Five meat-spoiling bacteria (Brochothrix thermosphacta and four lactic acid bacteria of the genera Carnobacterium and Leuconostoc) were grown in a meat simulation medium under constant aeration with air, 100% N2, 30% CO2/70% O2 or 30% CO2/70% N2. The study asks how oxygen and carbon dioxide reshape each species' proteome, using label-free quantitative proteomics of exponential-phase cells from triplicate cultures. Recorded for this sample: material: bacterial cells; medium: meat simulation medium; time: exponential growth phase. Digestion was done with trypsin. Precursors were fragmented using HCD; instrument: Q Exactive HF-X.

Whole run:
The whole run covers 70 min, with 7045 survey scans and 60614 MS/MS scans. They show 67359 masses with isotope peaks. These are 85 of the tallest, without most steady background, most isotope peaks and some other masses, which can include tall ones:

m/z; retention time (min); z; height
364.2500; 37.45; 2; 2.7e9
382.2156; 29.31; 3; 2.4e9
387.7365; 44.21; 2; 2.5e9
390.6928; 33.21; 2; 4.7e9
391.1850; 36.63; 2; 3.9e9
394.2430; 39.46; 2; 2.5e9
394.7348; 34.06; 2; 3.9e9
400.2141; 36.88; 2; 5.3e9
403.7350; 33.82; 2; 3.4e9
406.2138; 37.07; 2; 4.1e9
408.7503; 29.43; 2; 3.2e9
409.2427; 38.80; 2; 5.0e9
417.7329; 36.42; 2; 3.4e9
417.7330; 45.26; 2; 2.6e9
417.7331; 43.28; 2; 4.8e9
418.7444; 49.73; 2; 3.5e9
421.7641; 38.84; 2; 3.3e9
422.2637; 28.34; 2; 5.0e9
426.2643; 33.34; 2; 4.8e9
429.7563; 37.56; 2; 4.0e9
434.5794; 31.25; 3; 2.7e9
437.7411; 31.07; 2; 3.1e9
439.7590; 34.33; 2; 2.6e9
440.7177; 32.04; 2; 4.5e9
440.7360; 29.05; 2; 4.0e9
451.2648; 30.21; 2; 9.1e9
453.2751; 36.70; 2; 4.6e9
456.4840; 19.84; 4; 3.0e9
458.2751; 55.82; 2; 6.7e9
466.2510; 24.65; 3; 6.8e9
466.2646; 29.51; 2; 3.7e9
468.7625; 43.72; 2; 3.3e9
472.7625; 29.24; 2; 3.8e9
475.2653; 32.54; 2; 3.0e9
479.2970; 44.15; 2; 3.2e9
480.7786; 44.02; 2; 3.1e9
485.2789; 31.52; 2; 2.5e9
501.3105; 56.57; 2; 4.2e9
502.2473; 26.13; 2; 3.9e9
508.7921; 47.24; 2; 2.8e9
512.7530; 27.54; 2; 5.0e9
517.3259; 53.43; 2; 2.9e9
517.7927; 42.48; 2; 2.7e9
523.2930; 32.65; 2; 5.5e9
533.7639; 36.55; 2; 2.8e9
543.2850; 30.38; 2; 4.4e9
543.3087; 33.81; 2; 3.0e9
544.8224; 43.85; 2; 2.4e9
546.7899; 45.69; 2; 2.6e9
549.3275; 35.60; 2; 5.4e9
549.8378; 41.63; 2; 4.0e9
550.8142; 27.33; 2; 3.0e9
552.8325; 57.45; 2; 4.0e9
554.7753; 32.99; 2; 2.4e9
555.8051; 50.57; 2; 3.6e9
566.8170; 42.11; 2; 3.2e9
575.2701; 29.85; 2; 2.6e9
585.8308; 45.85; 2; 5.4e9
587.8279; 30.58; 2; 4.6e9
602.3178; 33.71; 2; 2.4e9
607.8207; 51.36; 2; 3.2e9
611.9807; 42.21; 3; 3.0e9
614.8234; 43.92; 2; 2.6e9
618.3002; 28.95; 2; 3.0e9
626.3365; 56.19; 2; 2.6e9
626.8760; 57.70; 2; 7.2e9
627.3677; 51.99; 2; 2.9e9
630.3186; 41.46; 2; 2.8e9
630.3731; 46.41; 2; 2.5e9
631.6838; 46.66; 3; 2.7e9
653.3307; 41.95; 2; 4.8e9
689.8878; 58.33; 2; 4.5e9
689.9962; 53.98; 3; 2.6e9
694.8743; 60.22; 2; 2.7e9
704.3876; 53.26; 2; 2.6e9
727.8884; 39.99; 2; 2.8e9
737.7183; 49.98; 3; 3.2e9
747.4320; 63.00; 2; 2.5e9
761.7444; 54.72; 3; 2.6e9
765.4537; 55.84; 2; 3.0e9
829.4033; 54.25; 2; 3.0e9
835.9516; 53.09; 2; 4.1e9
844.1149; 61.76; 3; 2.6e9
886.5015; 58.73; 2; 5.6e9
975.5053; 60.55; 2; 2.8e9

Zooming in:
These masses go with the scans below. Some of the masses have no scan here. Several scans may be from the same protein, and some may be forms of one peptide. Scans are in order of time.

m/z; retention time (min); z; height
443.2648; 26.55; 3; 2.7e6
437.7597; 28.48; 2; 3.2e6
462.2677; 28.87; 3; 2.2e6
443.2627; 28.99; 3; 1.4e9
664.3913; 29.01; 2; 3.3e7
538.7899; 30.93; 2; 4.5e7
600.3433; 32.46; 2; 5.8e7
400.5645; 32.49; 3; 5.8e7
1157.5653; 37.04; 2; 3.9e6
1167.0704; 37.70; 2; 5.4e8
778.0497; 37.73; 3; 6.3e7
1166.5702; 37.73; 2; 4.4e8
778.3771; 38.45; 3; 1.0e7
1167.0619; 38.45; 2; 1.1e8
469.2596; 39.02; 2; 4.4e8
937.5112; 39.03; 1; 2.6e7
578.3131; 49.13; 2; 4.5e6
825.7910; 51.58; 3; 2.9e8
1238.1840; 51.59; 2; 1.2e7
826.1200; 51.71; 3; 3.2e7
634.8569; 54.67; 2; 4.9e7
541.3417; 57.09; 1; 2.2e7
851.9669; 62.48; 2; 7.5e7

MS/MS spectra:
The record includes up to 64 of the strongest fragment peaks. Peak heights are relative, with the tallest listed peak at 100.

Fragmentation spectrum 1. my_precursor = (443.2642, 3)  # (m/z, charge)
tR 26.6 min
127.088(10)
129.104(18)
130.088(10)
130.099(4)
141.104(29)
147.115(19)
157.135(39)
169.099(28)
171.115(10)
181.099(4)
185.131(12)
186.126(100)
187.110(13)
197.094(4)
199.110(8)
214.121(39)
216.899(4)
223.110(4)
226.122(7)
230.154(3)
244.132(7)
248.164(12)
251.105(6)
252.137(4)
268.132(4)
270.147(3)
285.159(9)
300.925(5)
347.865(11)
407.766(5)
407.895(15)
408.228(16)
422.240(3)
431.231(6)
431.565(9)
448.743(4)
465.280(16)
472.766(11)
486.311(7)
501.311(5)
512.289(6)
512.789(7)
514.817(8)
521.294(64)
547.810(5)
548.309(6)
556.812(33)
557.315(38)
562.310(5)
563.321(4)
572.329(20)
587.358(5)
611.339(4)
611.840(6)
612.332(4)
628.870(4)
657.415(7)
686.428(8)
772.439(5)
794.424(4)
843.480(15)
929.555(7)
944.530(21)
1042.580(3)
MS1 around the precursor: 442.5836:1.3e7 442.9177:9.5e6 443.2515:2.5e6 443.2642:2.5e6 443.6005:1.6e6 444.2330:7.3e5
Best hit: ALDVDKVTPNKK
Probability correct: 99%
Source protein: Phosphate-binding protein (C122C_0470, A0A9Q3SWW7)
Annotated peaks: 157.135 = a2, 572.329 = y10²⁺, 147.115 = y1, 129.104 = y1-H2O, 465.280 = y8²⁺, 185.131 = b2, 130.088 = y1-NH3, 514.817 = y9²⁺, 686.428 = y6, 929.555 = y8, 486.311 = y4, 407.766 = y7²⁺, 587.358 = y5, 628.870 = y11²⁺, 563.321 = y10-H2O²⁺
Probable co-eluting peptide: NVAPTADRPGVTK (3+, m/z 442.58): 214.121 = b2, 248.164 = y2, 285.159 = b3, 501.311 = y5, 657.415 = y6, 772.439 = y7, 843.480 = y8, 944.530 = y9

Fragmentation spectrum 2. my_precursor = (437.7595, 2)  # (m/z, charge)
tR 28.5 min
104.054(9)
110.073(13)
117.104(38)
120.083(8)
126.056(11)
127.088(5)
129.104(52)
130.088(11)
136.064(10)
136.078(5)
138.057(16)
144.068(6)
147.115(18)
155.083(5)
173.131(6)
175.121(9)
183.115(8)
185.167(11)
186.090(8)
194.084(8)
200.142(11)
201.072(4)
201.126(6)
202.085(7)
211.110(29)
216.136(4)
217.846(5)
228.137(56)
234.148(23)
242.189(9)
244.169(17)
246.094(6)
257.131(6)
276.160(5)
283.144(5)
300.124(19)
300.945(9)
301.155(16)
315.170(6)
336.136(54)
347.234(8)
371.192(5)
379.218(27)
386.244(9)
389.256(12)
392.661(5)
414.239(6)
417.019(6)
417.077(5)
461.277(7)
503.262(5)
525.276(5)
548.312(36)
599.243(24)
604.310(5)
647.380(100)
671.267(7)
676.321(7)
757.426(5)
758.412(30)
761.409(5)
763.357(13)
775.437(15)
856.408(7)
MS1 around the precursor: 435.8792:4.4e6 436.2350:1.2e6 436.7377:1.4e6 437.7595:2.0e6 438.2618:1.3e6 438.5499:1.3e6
Best hit: VQVSNISK
Probability correct: 99%
Source protein: Phosphate-binding protein (C122C_0470, A0A9Q3SWW7)
Annotated peaks: 647.380 = y6, 228.137 = b2, 129.104 = y1-H2O, 548.312 = y5, 758.412 = y7-NH3, 211.110 = b2-NH3, 379.218 = y7-H2O²⁺, 234.148 = y2, 147.115 = y1, 301.155 = internal VSN, 775.437 = y7, 130.088 = y1-NH3, 200.142 = a2, 386.244 = a4, 183.115 = internal IS-H2O, 347.234 = y3, 461.277 = y4, 202.085 = internal SN, 414.239 = b4, 315.170 = internal QVS, 201.126 = internal IS, 173.131 = internal IS-CO, 757.426 = y7-H2O, 283.144 = internal VSN-H2O, 216.136 = y2-H2O

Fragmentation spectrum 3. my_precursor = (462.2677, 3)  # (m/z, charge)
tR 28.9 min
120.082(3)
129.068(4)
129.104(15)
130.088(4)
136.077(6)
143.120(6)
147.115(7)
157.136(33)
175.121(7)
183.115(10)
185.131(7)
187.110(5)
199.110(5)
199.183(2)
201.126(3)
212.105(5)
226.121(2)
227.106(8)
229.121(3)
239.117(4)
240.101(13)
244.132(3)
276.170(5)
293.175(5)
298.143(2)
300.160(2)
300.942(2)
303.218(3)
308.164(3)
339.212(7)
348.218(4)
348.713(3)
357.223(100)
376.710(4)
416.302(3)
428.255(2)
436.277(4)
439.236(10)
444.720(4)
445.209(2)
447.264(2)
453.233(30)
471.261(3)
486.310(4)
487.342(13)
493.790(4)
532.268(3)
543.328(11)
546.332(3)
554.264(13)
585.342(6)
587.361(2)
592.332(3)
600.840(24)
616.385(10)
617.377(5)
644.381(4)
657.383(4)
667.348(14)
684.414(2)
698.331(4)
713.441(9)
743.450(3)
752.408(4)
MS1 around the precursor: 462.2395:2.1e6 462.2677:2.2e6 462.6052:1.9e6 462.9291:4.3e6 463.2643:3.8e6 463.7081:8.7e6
Compared with scan 1, this peptide measures about 57.01 Da heavier. Shared peaks include that scan's b2 and y1. Shifted by that mass, divided by the ion's charge: scan 1's y4 to 543.328, y5 to 644.381, y6 to 743.450, y7²⁺ to 436.277, y8²⁺ to 493.790.
Best hit: ALDVDKVTPNK[Carbamidomethyl]K
Probability correct: 50%
Also possible: ALDVDK[Carbamidomethyl]VTPNKK, probability 5%; another sequence or form, probability 45%
The doubt is over which residue is modified.
Source protein: Phosphate-binding protein (C122C_0470, A0A9Q3SWW7), if the peptide is right
Annotated peaks for the first candidate: 157.136 = a2, 600.840 = y10²⁺, 129.104 = y1-H2O, 543.328 = y4, 185.131 = b2, 147.115 = y1, 644.381 = y5, 130.088 = y1-NH3, 436.277 = y7²⁺, 493.790 = y8²⁺, 657.383 = y11²⁺, 592.332 = y10-NH3²⁺, 743.450 = y6, 300.160 = b3

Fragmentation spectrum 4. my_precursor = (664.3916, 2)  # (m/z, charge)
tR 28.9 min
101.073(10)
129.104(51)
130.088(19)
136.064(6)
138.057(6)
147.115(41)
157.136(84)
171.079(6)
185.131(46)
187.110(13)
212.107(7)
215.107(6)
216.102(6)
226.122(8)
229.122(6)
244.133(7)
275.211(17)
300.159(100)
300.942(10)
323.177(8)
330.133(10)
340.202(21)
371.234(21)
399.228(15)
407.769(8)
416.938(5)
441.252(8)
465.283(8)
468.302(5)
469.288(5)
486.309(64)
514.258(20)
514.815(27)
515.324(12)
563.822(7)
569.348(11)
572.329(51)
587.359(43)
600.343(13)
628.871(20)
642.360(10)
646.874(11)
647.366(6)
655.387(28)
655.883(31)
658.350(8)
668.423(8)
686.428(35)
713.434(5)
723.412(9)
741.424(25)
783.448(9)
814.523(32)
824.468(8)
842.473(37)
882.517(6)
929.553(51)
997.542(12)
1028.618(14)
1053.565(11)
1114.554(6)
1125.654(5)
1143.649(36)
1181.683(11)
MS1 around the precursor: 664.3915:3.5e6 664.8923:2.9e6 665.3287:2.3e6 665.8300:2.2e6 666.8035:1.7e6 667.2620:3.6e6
Same neutral mass as scan 1, in a different charge state, but 2 min later. Shared peaks include that scan's y5, y6, y7²⁺, y8, y8²⁺, y9²⁺, y10²⁺ and y11²⁺.
Best hit: ALDVDKVTPNKK
Probability correct: 99%
Source protein: Phosphate-binding protein (C122C_0470, A0A9Q3SWW7)
Annotated peaks: 300.159 = b3, 157.136 = a2, 486.309 = y4, 129.104 = y1-H2O, 572.329 = y10²⁺, 929.553 = y8, 185.131 = b2, 587.359 = y5, 147.115 = y1, 842.473 = b8, 1143.649 = y10, 686.428 = y6, 814.523 = y7, 655.883 = precursor-NH3²⁺, 655.387 = precursor-H2O²⁺, 514.815 = y9²⁺, 741.424 = b7, 340.202 = internal PNK, 371.234 = a4, 628.871 = y11²⁺, 514.258 = b5, 130.088 = y1-NH3, 275.211 = y2, 399.228 = b4, 1028.618 = y9, 187.110 = internal DV-CO, 1053.565 = b10, 569.348 = y5-H2O, 330.133 = internal DVD, 723.412 = b7-H2O, 465.283 = y8²⁺, 824.468 = b8-H2O, 407.769 = y7²⁺, 441.252 = internal TPNK, 668.423 = y6-H2O, 212.107 = internal PN, 244.133 = internal DK, 215.107 = internal DV, 229.122 = internal LD, 468.302 = y4-H2O

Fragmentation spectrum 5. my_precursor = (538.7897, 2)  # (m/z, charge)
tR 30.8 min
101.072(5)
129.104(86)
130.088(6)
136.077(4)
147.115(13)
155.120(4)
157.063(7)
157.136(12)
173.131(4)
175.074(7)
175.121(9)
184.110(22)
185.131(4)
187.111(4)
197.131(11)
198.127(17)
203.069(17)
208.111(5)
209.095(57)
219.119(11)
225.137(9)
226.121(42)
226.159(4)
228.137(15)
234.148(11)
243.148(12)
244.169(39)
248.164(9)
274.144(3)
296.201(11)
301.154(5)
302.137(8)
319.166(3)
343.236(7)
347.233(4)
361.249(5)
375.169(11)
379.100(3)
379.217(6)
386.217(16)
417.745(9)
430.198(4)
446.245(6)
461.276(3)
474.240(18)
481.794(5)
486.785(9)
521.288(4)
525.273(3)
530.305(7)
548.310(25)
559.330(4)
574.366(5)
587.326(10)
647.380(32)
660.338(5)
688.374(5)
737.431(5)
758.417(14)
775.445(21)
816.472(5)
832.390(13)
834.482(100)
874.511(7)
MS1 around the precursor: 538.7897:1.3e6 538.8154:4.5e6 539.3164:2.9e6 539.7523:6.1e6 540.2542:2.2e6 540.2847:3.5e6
Relative to scan 2, the neutral mass is about 202.06 Da heavier. Recurring here: scan 2's y1, y2, y3, y4, y5, y6 and y7. Moved by the same mass: scan 2's b2 to 430.198 (b4 here).
Best hit: SDVQVSNISK
Probability correct: 99%
Source protein: Phosphate-binding protein (C122C_0470, A0A9Q3SWW7)
Annotated peaks: 129.104 = y1-H2O, 647.380 = y6, 548.310 = y5, 775.445 = y7, 203.069 = b2, 758.417 = y7-NH3, 147.115 = y1, 234.148 = y2, 302.137 = b3, 175.074 = a2, 530.305 = y5-H2O, 874.511 = y8, 130.088 = y1-NH3, 379.217 = y7-H2O²⁺, 101.072 = immonium Q, 301.154 = internal VSN, 430.198 = b4, 347.233 = y3, 274.144 = a3, 461.276 = y4

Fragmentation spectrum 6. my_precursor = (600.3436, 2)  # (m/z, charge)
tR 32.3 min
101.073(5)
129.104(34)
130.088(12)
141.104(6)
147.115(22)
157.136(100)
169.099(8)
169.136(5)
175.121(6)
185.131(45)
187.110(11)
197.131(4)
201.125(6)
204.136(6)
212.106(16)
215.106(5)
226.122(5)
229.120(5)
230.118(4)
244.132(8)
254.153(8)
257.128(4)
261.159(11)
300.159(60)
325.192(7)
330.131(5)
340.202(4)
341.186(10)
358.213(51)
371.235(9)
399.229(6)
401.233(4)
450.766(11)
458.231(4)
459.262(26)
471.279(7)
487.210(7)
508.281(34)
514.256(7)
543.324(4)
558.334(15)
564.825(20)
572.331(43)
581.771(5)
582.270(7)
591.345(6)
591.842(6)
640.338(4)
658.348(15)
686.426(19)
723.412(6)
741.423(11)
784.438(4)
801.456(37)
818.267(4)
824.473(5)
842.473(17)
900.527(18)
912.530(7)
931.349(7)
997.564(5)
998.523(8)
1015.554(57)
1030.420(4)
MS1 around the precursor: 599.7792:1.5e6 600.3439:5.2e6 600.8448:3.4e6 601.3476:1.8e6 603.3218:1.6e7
Compared with scan 4, this peptide measures about 128.10 Da lighter. Shared peaks include that scan's b2, b3, b4, b5, b7, b8 and y1. Moved by the same mass: that scan's y4 to 358.213 (y3 here), y5 to 459.262 (y4 here), y6 to 558.334 (y5 here), y7 to 686.426 (y6 here), y8 to 801.456 (y7 here).
Best hit: ALDVDKVTPNK
Probability correct: 99%
Source protein: Phosphate-binding protein (C122C_0470, A0A9Q3SWW7)
Annotated peaks: 157.136 = a2, 300.159 = b3, 1015.554 = y9, 358.213 = y3, 185.131 = b2, 801.456 = y7, 129.104 = y1-H2O, 508.281 = y9²⁺, 459.262 = y4, 147.115 = y1, 564.825 = y10²⁺, 686.426 = y6, 900.527 = y8, 842.473 = b8, 212.106 = internal PN, 558.334 = y5, 130.088 = y1-NH3, 450.766 = y8²⁺, 741.423 = b7, 187.110 = internal DV-CO, 261.159 = y2, 341.186 = y3-NH3, 371.235 = a4, 244.132 = y2-NH3, 998.523 = y9-NH3, 514.256 = b5, 399.229 = b4, 201.125 = internal VT, 723.412 = b7-H2O, 229.120 = internal LD, 215.106 = internal DV, 340.202 = y3-H2O, 401.233 = y7²⁺, 458.231 = internal DVDK

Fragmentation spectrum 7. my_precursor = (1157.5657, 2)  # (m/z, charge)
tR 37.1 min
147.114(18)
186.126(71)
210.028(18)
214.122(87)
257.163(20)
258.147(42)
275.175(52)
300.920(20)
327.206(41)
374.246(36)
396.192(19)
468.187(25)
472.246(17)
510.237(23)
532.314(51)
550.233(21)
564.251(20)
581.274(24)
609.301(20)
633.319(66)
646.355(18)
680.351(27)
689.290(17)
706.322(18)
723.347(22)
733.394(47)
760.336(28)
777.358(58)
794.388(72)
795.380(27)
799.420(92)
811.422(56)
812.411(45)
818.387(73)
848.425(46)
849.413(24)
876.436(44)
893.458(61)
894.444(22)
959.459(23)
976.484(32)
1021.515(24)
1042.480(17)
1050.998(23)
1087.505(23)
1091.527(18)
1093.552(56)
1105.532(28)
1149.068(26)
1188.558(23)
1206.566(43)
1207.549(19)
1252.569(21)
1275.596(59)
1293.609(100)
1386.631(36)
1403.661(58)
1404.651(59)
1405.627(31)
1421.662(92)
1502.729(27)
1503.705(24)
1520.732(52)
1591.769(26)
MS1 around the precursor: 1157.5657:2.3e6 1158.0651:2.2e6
Best hit: NVLD[Dehydrated]GQNAVQSTEQDSNGTVQK
Probability correct: 85%
Also possible: another sequence or form, probability 15%
Source protein: Phosphate-binding protein (C122C_0470, A0A9Q3SWW7)
Annotated peaks: 1293.609 = y12, 1421.662 = y13, 214.122 = b2, 794.388 = b8, 186.126 = a2, 893.458 = b9, 1404.651 = y13-NH3, 1275.596 = y12-H2O, 777.358 = b8-NH3, 1403.661 = y13-H2O, 275.175 = y2, 1520.732 = y14, 532.314 = y5, 733.394 = y7, 848.425 = y8, 876.436 = b9-NH3, 1206.566 = y11, 258.147 = y2-NH3, 327.206 = b3, 374.246 = y3, 976.484 = y9, 1105.532 = y10, 1502.729 = y14-H2O, 1591.769 = y15, 1149.068 = precursor-NH3²⁺, 1021.515 = b10, 1503.705 = y14-NH3, 959.459 = y9-NH3, 1188.558 = y11-H2O, 1050.998 = y20²⁺, 1087.505 = y10-H2O, 723.347 = b7, 257.163 = y2-H2O, 609.301 = b6, 396.192 = internal LD[Dehydrated]GQ, 147.114 = y1, 706.322 = b7-NH3, 1091.527 = b11-NH3, 646.355 = y6, 1042.480 = y20-NH3²⁺

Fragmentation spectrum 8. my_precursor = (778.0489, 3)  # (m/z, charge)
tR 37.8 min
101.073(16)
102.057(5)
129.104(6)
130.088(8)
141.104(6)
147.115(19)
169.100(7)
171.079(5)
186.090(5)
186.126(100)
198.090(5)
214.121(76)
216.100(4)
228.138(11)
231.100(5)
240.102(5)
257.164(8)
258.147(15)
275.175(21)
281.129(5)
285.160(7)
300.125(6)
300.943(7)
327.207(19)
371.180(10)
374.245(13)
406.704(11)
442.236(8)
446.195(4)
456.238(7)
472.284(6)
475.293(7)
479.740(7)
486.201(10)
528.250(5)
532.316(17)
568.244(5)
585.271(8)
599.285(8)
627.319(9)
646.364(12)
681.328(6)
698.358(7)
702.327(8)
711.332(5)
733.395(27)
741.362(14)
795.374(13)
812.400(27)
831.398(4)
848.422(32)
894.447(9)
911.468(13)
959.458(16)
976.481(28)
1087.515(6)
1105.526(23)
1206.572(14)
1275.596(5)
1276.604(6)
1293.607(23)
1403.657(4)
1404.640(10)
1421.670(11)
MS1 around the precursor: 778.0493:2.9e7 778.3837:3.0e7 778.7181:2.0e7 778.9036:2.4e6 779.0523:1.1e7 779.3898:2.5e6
Relative to scan 7, the neutral mass is about 18.01 Da heavier. Shared peaks include scan 7's y6, y7, y8, y9, y10, y11, y12 and y13. Moved by the same mass: scan 7's b6 to 627.319, b7 to 741.362, b8 to 812.400, b9 to 911.468.
Best hit: NVLDGQNAVQSTEQDSNGTVQK
Probability correct: 99%
Source protein: Phosphate-binding protein (C122C_0470, A0A9Q3SWW7)
Annotated peaks: 186.126 = a2, 214.121 = b2, 848.422 = y8, 976.481 = y9, 733.395 = y7, 812.400 = b8, 1105.526 = y10, 1293.607 = y12, 275.175 = y2, 327.207 = b3, 147.115 = y1, 532.316 = y5, 101.073 = immonium Q, 959.458 = y9-NH3, 258.147 = y2-NH3, 1206.572 = y11, 741.362 = b7, 911.468 = b9, 795.374 = b8-NH3, 374.245 = y3, 646.364 = y6, 1421.670 = y13, 228.138 = internal VQ, 1404.640 = y13-NH3, 894.447 = b9-NH3, 627.319 = b6, 702.327 = y13-H2O²⁺, 130.088 = y1-NH3, 257.164 = y2-H2O, 442.236 = b4, 475.293 = y4, 285.160 = internal NAV, 479.740 = y9-H2O²⁺, 129.104 = y1-H2O, 1087.515 = y10-H2O, 1276.604 = y12-H2O+i, 198.090 = internal QS-H2O, 231.100 = internal TE, 102.057 = immonium E, 186.090 = internal GQ, 1275.596 = y12-H2O, 711.332 = y13²⁺, 831.398 = y8-NH3, 1403.657 = y13-H2O, 446.195 = internal QSTE, 216.100 = internal QS

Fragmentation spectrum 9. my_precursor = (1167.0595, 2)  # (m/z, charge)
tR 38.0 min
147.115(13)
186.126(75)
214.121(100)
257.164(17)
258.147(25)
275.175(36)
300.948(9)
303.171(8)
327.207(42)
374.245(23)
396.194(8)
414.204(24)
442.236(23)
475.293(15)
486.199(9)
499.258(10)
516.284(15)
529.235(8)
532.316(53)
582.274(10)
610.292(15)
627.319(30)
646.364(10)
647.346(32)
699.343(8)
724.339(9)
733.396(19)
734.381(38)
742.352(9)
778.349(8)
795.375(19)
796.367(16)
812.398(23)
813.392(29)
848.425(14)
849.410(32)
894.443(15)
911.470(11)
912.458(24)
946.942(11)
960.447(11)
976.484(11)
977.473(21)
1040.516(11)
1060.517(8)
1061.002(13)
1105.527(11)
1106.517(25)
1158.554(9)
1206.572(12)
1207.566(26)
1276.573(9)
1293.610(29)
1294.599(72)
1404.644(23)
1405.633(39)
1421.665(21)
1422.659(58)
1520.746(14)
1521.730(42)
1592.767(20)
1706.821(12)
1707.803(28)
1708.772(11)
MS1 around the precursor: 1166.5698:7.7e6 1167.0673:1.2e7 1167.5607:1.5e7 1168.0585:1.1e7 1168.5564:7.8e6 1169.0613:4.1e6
Relative to scan 8, the neutral mass is about 0.98 Da heavier. The peaks in common include scan 8's b6, b8, b9, y1, y2, y3, y4 and y5. Moved by the same mass: that scan's y6 to 647.346, y7 to 734.381, y8 to 849.410, y9 to 977.473, y10 to 1106.517.
Best hit: NVLDGQNAVQSTEQDSN[Deamidated]GTVQK
Probability correct: 99%
Source protein: Phosphate-binding protein (C122C_0470, A0A9Q3SWW7)
Annotated peaks: 214.121 = b2, 186.126 = a2, 1294.599 = y12, 1422.659 = y13, 532.316 = y5, 327.207 = b3, 1521.730 = y14, 1405.633 = y13-NH3, 734.381 = y7, 275.175 = y2, 647.346 = y6, 849.410 = y8, 627.319 = b6, 1207.566 = y11, 1106.517 = y10, 258.147 = y2-NH3, 414.204 = internal LDGQ, 442.236 = b4, 374.245 = y3, 1404.644 = y13-H2O, 812.398 = b8, 977.473 = y9, 1592.767 = y15, 795.375 = b8-NH3, 257.164 = y2-H2O, 475.293 = y4, 610.292 = b6-NH3, 894.443 = b9-NH3, 147.115 = y1, 1706.821 = y16, 960.447 = y9-NH3, 911.470 = b9, 499.258 = b5, 724.339 = b7-NH3, 1276.573 = y12-H2O, 1158.554 = precursor-NH3²⁺, 1060.517 = y20²⁺

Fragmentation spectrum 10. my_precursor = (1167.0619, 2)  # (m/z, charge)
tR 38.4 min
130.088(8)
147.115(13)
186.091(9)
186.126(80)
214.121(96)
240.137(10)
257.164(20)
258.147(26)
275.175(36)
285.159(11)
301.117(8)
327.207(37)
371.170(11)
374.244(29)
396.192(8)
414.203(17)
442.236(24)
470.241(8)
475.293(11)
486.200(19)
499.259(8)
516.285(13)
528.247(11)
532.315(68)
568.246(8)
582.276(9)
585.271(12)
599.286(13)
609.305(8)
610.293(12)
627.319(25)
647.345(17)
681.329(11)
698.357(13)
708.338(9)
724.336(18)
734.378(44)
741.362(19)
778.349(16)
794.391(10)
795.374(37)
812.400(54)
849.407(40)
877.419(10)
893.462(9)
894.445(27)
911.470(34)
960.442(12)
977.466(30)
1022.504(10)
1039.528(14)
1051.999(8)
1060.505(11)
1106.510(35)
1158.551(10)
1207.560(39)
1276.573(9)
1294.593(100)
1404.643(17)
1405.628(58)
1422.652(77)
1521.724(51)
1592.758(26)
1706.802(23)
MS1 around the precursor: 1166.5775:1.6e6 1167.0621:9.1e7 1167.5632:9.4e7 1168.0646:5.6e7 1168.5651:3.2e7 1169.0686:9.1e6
Same precursor as scan 9 and at about the same time. The peaks in common include that scan's y10, y11, y12, y13, y14, y15, y16 and y20²⁺.
Best hit: NVLDGQNAVQSTEQDSN[Deamidated]GTVQK
Probability correct: 99%
Source protein: Phosphate-binding protein (C122C_0470, A0A9Q3SWW7)
Annotated peaks: 1294.593 = y12, 214.121 = b2, 186.126 = a2, 1422.652 = y13, 532.315 = y5, 1405.628 = y13-NH3, 812.400 = b8, 1521.724 = y14, 734.378 = y7, 849.407 = y8, 1207.560 = y11, 327.207 = b3, 795.374 = b8-NH3, 275.175 = y2, 1106.510 = y10, 911.470 = b9, 977.466 = y9, 374.244 = y3, 894.445 = b9-NH3, 258.147 = y2-NH3, 1592.758 = y15, 627.319 = b6, 442.236 = b4, 1706.802 = y16, 257.164 = y2-H2O, 741.362 = b7, 724.336 = b7-NH3, 647.345 = y6, 1404.643 = y13-H2O, 414.203 = internal LDGQ, 1039.528 = b10, 147.115 = y1, 610.293 = b6-NH3, 960.442 = y9-NH3, 1060.505 = y20²⁺, 371.170 = internal GQNA, 475.293 = y4, 285.159 = internal NAV, 1158.551 = precursor-NH3²⁺, 1022.504 = b10-NH3, 794.391 = b8-H2O, 1276.573 = y12-H2O, 893.462 = b9-H2O, 186.091 = internal GQ, 499.259 = b5, 1051.999 = y20-NH3²⁺, 301.117 = internal DGQ, 609.305 = b6-H2O, 130.088 = y1-NH3

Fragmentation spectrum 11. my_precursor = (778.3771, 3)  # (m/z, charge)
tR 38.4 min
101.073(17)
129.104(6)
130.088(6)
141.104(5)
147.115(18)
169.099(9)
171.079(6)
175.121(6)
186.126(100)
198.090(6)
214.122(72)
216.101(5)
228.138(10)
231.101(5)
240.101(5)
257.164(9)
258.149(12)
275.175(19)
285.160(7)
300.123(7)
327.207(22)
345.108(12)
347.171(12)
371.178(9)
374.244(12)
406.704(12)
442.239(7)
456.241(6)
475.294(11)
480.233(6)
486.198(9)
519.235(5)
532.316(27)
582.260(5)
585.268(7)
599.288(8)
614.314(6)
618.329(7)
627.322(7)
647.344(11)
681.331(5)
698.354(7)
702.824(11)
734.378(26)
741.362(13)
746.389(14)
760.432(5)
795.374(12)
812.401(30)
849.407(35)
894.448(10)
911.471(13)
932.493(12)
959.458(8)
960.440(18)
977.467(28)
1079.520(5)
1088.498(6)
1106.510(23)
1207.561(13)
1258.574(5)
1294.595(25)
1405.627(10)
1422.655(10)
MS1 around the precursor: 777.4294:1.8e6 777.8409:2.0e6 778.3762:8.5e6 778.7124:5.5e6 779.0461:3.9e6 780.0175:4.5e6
Same neutral mass as scan 10, at another charge and at about the same time. Recurring here: that scan's y6, y7, y8, y9, y10, y11, y12 and y13.
Best hit: NVLDGQNAVQSTEQDSN[Deamidated]GTVQK
Probability correct: 99%
Source protein: Phosphate-binding protein (C122C_0470, A0A9Q3SWW7)
Annotated peaks: 186.126 = a2, 214.122 = b2, 849.407 = y8, 812.401 = b8, 977.467 = y9, 532.316 = y5, 734.378 = y7, 1294.595 = y12, 1106.510 = y10, 327.207 = b3, 275.175 = y2, 960.440 = y9-NH3, 147.115 = y1, 101.073 = immonium Q, 911.471 = b9, 1207.561 = y11, 741.362 = b7, 374.244 = y3, 795.374 = b8-NH3, 258.149 = y2-NH3, 647.344 = y6, 475.294 = y4, 702.824 = y13-H2O²⁺, 1422.655 = y13, 1405.627 = y13-NH3, 228.138 = internal VQ, 894.448 = b9-NH3, 257.164 = y2-H2O, 959.458 = y9-H2O, 627.322 = b6, 285.160 = internal NAV, 442.239 = b4, 130.088 = y1-NH3, 129.104 = y1-H2O, 1088.498 = y10-H2O, 480.233 = y9-H2O²⁺, 198.090 = internal QS-H2O, 231.101 = internal TE, 216.101 = internal QS

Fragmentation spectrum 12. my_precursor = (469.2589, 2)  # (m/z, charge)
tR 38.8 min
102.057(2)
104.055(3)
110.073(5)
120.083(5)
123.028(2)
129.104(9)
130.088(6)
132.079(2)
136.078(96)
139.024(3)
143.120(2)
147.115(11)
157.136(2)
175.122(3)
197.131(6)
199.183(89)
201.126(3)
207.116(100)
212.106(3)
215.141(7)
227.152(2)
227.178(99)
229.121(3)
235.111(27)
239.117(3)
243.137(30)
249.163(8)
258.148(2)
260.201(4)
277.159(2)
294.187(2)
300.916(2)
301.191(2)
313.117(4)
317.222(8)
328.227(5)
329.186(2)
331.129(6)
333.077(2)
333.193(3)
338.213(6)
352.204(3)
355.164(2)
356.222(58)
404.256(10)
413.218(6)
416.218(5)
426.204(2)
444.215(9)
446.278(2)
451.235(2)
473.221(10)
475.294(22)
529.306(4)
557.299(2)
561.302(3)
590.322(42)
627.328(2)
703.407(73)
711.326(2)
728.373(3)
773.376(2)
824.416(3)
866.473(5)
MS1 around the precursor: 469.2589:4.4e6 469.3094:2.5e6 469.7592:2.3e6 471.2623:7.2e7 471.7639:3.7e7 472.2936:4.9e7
Best hit: AYLDASGIK
Probability correct: 99%
Source protein: Phosphate-binding protein (C122C_0470, A0A9Q3SWW7)
Annotated peaks: 207.116 = a2, 136.078 = immonium Y, 703.407 = y7, 590.322 = y6, 235.111 = b2, 475.294 = y5, 147.115 = y1, 404.256 = y4, 129.104 = y1-H2O, 249.163 = internal YL-CO, 317.222 = y3, 331.129 = internal DASG, 130.088 = y1-NH3, 866.473 = y8, 260.201 = y2, 229.121 = internal LD, 201.126 = internal LD-CO, 352.204 = y7²⁺, 329.186 = internal ASGI, 277.159 = internal YL, 258.148 = internal SGI

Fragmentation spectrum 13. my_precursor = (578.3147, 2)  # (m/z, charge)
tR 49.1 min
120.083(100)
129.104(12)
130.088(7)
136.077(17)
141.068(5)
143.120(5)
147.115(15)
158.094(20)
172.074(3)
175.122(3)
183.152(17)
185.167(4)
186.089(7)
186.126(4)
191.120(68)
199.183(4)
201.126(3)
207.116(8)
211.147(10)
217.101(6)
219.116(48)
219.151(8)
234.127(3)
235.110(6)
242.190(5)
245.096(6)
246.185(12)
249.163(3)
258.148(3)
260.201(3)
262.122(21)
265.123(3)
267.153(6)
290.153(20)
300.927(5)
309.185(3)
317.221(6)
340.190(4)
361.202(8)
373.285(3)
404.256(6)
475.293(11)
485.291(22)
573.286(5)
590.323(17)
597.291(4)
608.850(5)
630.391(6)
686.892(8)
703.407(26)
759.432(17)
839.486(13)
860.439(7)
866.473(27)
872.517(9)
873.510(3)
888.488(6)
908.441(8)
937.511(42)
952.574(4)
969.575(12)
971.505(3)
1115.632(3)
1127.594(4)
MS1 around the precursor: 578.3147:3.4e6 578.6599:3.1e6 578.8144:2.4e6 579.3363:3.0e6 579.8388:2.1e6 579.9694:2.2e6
Compared with scan 12, this peptide measures about 218.11 Da heavier. Recurring here: that scan's y1, y2, y3, y4, y5, y6, y7 and y8.
Best hit: AFAYLDASGIK
Probability correct: 99%
Source protein: Phosphate-binding protein (C122C_0470, A0A9Q3SWW7)
Annotated peaks: 120.083 = immonium F, 191.120 = a2, 219.116 = b2, 937.511 = y9, 866.473 = y8, 703.407 = y7, 290.153 = b3, 590.323 = y6, 136.077 = immonium Y, 147.115 = y1, 129.104 = y1-H2O, 475.293 = y5, 207.116 = internal AY-CO, 130.088 = y1-NH3, 404.256 = y4, 317.221 = y3, 235.110 = internal AY, 242.190 = y2-H2O, 258.148 = internal SGI, 260.201 = y2

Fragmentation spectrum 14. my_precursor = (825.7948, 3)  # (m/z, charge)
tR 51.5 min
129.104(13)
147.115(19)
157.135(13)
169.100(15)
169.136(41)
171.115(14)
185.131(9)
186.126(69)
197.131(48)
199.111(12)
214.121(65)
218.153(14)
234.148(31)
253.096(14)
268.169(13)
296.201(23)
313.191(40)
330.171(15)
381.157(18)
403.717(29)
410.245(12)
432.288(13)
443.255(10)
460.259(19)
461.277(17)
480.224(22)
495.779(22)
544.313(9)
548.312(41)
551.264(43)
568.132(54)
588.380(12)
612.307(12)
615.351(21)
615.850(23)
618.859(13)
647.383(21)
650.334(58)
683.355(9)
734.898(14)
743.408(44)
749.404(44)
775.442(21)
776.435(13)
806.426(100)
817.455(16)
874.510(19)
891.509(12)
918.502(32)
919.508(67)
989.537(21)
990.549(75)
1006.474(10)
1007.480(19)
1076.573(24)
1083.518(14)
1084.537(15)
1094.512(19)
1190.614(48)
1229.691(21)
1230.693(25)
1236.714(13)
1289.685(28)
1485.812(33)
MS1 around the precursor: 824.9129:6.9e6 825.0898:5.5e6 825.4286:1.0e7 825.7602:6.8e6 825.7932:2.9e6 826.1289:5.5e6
Compared with scan 5, this peptide measures about 1398.80 Da heavier. Recurring here: scan 5's y1, y2, y4, y5, y6, y7 and y8.
Best hit: DHQVAVVGIAPVVNSDVQVSNISK
Probability correct: 90%
Source protein: Phosphate-binding protein (C122C_0470, A0A9Q3SWW7)
Annotated peaks: 806.426 = b8, 990.549 = b10, 186.126 = internal VN-CO, 919.508 = b9, 214.121 = internal VN, 650.334 = b6, 1190.614 = y11, 197.131 = internal PV, 749.404 = b7, 743.408 = y14²⁺, 551.264 = b5, 548.312 = y5, 169.136 = internal PV-CO, 313.191 = internal VVN, 1485.812 = y14, 234.148 = y2, 403.717 = b8²⁺, 1289.685 = y12, 1076.573 = y10, 296.201 = internal PVV, 480.224 = b4, 495.779 = b10²⁺, 647.383 = y6, 775.442 = y7, 989.537 = y9, 460.259 = b9²⁺, 147.115 = y1, 874.510 = y8, 381.157 = b3, 461.277 = y4, 169.100 = internal AP, 171.115 = internal VA, 253.096 = b2, 129.104 = y1-H2O, 157.135 = internal IA-CO, 268.169 = internal APV, 410.245 = internal PVVN, 612.307 = internal PVVNSD, 185.131 = internal IA

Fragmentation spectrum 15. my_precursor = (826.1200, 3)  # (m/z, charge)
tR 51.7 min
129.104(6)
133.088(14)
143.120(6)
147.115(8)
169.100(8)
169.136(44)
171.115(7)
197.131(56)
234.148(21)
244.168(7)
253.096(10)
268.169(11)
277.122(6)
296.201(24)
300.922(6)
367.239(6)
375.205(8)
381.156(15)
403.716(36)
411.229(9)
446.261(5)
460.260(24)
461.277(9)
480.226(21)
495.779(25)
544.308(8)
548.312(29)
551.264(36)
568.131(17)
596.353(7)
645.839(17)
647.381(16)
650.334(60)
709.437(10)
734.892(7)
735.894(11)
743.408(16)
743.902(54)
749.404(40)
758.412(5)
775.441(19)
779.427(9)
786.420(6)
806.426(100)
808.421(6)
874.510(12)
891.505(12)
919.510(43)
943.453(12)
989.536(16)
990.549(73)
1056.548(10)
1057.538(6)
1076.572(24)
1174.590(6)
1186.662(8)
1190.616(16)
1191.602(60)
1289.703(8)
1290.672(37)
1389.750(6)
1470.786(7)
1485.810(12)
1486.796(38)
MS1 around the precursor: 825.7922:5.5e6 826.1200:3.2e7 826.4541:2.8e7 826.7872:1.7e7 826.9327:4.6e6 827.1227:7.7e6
Relative to scan 14, the neutral mass is about 0.98 Da heavier. Shared peaks include scan 14's y2, y4, y5, y6, y7, y8, y9 and y10. Shifted by that mass, divided by the ion's charge: scan 14's y11 to 1191.602, y12 to 1290.672, y14 to 1486.796, y14²⁺ to 743.902.
Best hit: DHQVAVVGIAPVVN[Deamidated]SDVQVSNISK
Probability correct: 98%
Source protein: Phosphate-binding protein (C122C_0470, A0A9Q3SWW7)
Annotated peaks: 806.426 = b8, 990.549 = b10, 1191.602 = y11, 650.334 = b6, 197.131 = internal PV, 743.902 = y14²⁺, 169.136 = internal PV-CO, 919.510 = b9, 749.404 = b7, 1486.796 = y14, 1290.672 = y12, 551.264 = b5, 403.716 = b8²⁺, 548.312 = y5, 495.779 = b10²⁺, 460.260 = b9²⁺, 296.201 = internal PVV, 1076.572 = y10, 234.148 = y2, 480.226 = b4, 775.441 = y7, 645.839 = y12²⁺, 647.381 = y6, 989.536 = y9, 381.156 = b3, 874.510 = y8, 268.169 = internal APV, 735.894 = b15-NH3²⁺, 253.096 = b2, 1056.548 = b21-H2O²⁺, 779.427 = y15²⁺, 461.277 = y4, 411.229 = internal PVVN[Deamidated], 375.205 = b7²⁺, 544.308 = b11²⁺, 1186.662 = b12, 169.100 = internal AP, 147.115 = y1, 1470.786 = b15-NH3, 734.892 = y14-H2O²⁺, 171.115 = internal VA, 1389.750 = y13, 143.120 = internal VA-CO, 129.104 = y1-H2O, 367.239 = internal APVV, 758.412 = y7-NH3

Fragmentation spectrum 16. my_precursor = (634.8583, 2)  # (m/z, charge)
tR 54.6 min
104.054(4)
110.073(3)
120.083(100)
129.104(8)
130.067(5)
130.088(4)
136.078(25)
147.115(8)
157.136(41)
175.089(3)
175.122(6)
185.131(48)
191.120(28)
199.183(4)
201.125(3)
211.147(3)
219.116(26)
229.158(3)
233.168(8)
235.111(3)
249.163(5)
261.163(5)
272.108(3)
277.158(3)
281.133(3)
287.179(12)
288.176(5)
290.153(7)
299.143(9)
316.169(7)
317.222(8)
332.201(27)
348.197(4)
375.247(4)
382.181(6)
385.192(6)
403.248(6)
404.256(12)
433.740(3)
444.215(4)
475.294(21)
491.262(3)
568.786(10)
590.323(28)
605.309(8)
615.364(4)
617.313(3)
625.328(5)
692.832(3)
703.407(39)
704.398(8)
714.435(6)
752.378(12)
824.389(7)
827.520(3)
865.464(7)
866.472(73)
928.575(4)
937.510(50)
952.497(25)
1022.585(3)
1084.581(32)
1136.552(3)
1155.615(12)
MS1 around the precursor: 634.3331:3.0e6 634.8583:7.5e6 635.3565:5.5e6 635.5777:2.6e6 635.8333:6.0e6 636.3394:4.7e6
Compared with scan 13, this peptide measures about 113.09 Da heavier. The peaks in common include scan 13's y1, y3, y4, y5, y6, y7, y8 and y9. Moved by the same mass: scan 13's b2 to 332.201 (b3 here).
Best hit: LAFAYLDASGIK
Probability correct: 99%
Source protein: Phosphate-binding protein (C122C_0470, A0A9Q3SWW7)
Annotated peaks: 120.083 = immonium F, 866.472 = y8, 937.510 = y9, 185.131 = b2, 157.136 = a2, 703.407 = y7, 1084.581 = y10, 590.323 = y6, 191.120 = internal AF-CO, 332.201 = b3, 219.116 = internal AF, 952.497 = b9, 136.078 = immonium Y, 475.294 = y5, 1155.615 = y11, 404.256 = y4, 129.104 = y1-H2O, 147.115 = y1, 317.222 = y3, 290.153 = internal AFA, 865.464 = b8, 382.181 = internal FAY, 249.163 = internal YL-CO, 348.197 = internal AYL, 130.088 = y1-NH3, 433.740 = y8²⁺, 235.111 = internal AY, 277.158 = internal YL

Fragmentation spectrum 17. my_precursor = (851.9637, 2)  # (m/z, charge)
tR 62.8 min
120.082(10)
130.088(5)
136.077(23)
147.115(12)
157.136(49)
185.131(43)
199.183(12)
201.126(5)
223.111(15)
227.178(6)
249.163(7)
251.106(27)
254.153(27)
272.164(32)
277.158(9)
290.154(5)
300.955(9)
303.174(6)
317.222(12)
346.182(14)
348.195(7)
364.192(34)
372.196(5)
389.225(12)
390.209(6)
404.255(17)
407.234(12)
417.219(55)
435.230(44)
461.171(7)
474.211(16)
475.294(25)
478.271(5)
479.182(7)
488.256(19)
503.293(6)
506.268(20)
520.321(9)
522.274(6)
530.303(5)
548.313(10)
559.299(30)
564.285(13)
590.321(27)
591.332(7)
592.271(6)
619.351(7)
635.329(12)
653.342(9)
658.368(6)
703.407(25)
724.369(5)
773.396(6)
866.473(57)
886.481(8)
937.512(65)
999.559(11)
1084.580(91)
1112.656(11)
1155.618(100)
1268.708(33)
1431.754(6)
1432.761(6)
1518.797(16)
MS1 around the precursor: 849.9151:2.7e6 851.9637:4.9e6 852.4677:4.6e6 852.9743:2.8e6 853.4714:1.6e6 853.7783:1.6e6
Compared with scan 16, this peptide measures about 434.21 Da heavier. Recurring here: scan 16's y4, y5, y6, y7, y8, y9, y10 and y11. Shifted by that mass: that scan's b2 to 619.351 (b6 here).
Best hit: AISYLAFAYLDASGIK
Probability correct: 99%
Source protein: Phosphate-binding protein (C122C_0470, A0A9Q3SWW7)
Annotated peaks: 1155.618 = y11, 1084.580 = y10, 937.512 = y9, 866.473 = y8, 417.219 = b4-H2O, 157.136 = a2, 435.230 = b4, 185.131 = b2, 364.192 = internal ISY, 1268.708 = y12, 272.164 = b3, 590.321 = y6, 251.106 = internal SY, 254.153 = b3-H2O, 475.294 = y5, 703.407 = y7, 136.077 = immonium Y, 404.255 = y4, 1518.797 = y14, 223.111 = internal SY-CO, 346.182 = internal ISY-H2O, 147.115 = y1, 317.222 = y3, 407.234 = a4, 548.313 = b5, 120.082 = immonium F, 277.158 = internal YL, 520.321 = a5, 348.195 = internal YLA, 249.163 = internal YL-CO, 619.351 = b6, 201.126 = internal IS, 130.088 = y1-NH3, 290.154 = internal AFA, 530.303 = b5-H2O

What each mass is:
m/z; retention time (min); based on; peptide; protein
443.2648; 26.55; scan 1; ALDVDKVTPNKK; Phosphate-binding protein (A0A9Q3SWW7)
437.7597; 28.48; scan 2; VQVSNISK; Phosphate-binding protein (A0A9Q3SWW7)
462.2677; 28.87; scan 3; ALDVDKVTPNK[Carbamidomethyl]K (uncertain); Phosphate-binding protein (A0A9Q3SWW7), if the peptide is right
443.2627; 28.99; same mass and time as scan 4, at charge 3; ALDVDKVTPNKK; Phosphate-binding protein (A0A9Q3SWW7)
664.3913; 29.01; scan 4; ALDVDKVTPNKK; Phosphate-binding protein (A0A9Q3SWW7)
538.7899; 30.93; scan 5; SDVQVSNISK; Phosphate-binding protein (A0A9Q3SWW7)
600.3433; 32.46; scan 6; ALDVDKVTPNK; Phosphate-binding protein (A0A9Q3SWW7)
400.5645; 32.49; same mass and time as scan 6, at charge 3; ALDVDKVTPNK; Phosphate-binding protein (A0A9Q3SWW7)
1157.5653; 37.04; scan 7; NVLD[Dehydrated]GQNAVQSTEQDSNGTVQK; Phosphate-binding protein (A0A9Q3SWW7)
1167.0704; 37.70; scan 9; NVLDGQNAVQSTEQDSN[Deamidated]GTVQK; Phosphate-binding protein (A0A9Q3SWW7)
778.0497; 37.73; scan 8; NVLDGQNAVQSTEQDSNGTVQK; Phosphate-binding protein (A0A9Q3SWW7)
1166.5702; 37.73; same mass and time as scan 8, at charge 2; NVLDGQNAVQSTEQDSNGTVQK; Phosphate-binding protein (A0A9Q3SWW7)
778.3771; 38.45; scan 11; NVLDGQNAVQSTEQDSN[Deamidated]GTVQK; Phosphate-binding protein (A0A9Q3SWW7)
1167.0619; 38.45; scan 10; NVLDGQNAVQSTEQDSN[Deamidated]GTVQK; Phosphate-binding protein (A0A9Q3SWW7)
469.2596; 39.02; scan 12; AYLDASGIK; Phosphate-binding protein (A0A9Q3SWW7)
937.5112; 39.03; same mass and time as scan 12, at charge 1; AYLDASGIK; Phosphate-binding protein (A0A9Q3SWW7)
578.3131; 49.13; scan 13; AFAYLDASGIK; Phosphate-binding protein (A0A9Q3SWW7)
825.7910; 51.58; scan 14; DHQVAVVGIAPVVNSDVQVSNISK; Phosphate-binding protein (A0A9Q3SWW7)
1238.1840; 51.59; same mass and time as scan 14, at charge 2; DHQVAVVGIAPVVNSDVQVSNISK; Phosphate-binding protein (A0A9Q3SWW7)
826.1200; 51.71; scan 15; DHQVAVVGIAPVVN[Deamidated]SDVQVSNISK; Phosphate-binding protein (A0A9Q3SWW7)
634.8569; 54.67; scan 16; LAFAYLDASGIK; Phosphate-binding protein (A0A9Q3SWW7)
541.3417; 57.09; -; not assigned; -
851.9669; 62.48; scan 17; AISYLAFAYLDASGIK; Phosphate-binding protein (A0A9Q3SWW7)

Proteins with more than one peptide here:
- Scans 1, 2, 4, 5, 6, 7, 8, 9, 10, 11, 12, 13, 14, 15, 16 and 17: 10 peptides of Phosphate-binding protein (C122C_0470, A0A9Q3SWW7). These scans cover residues 114-137, 179-200 and 208-235 of its 301 residues. Scan 3 may belong here too.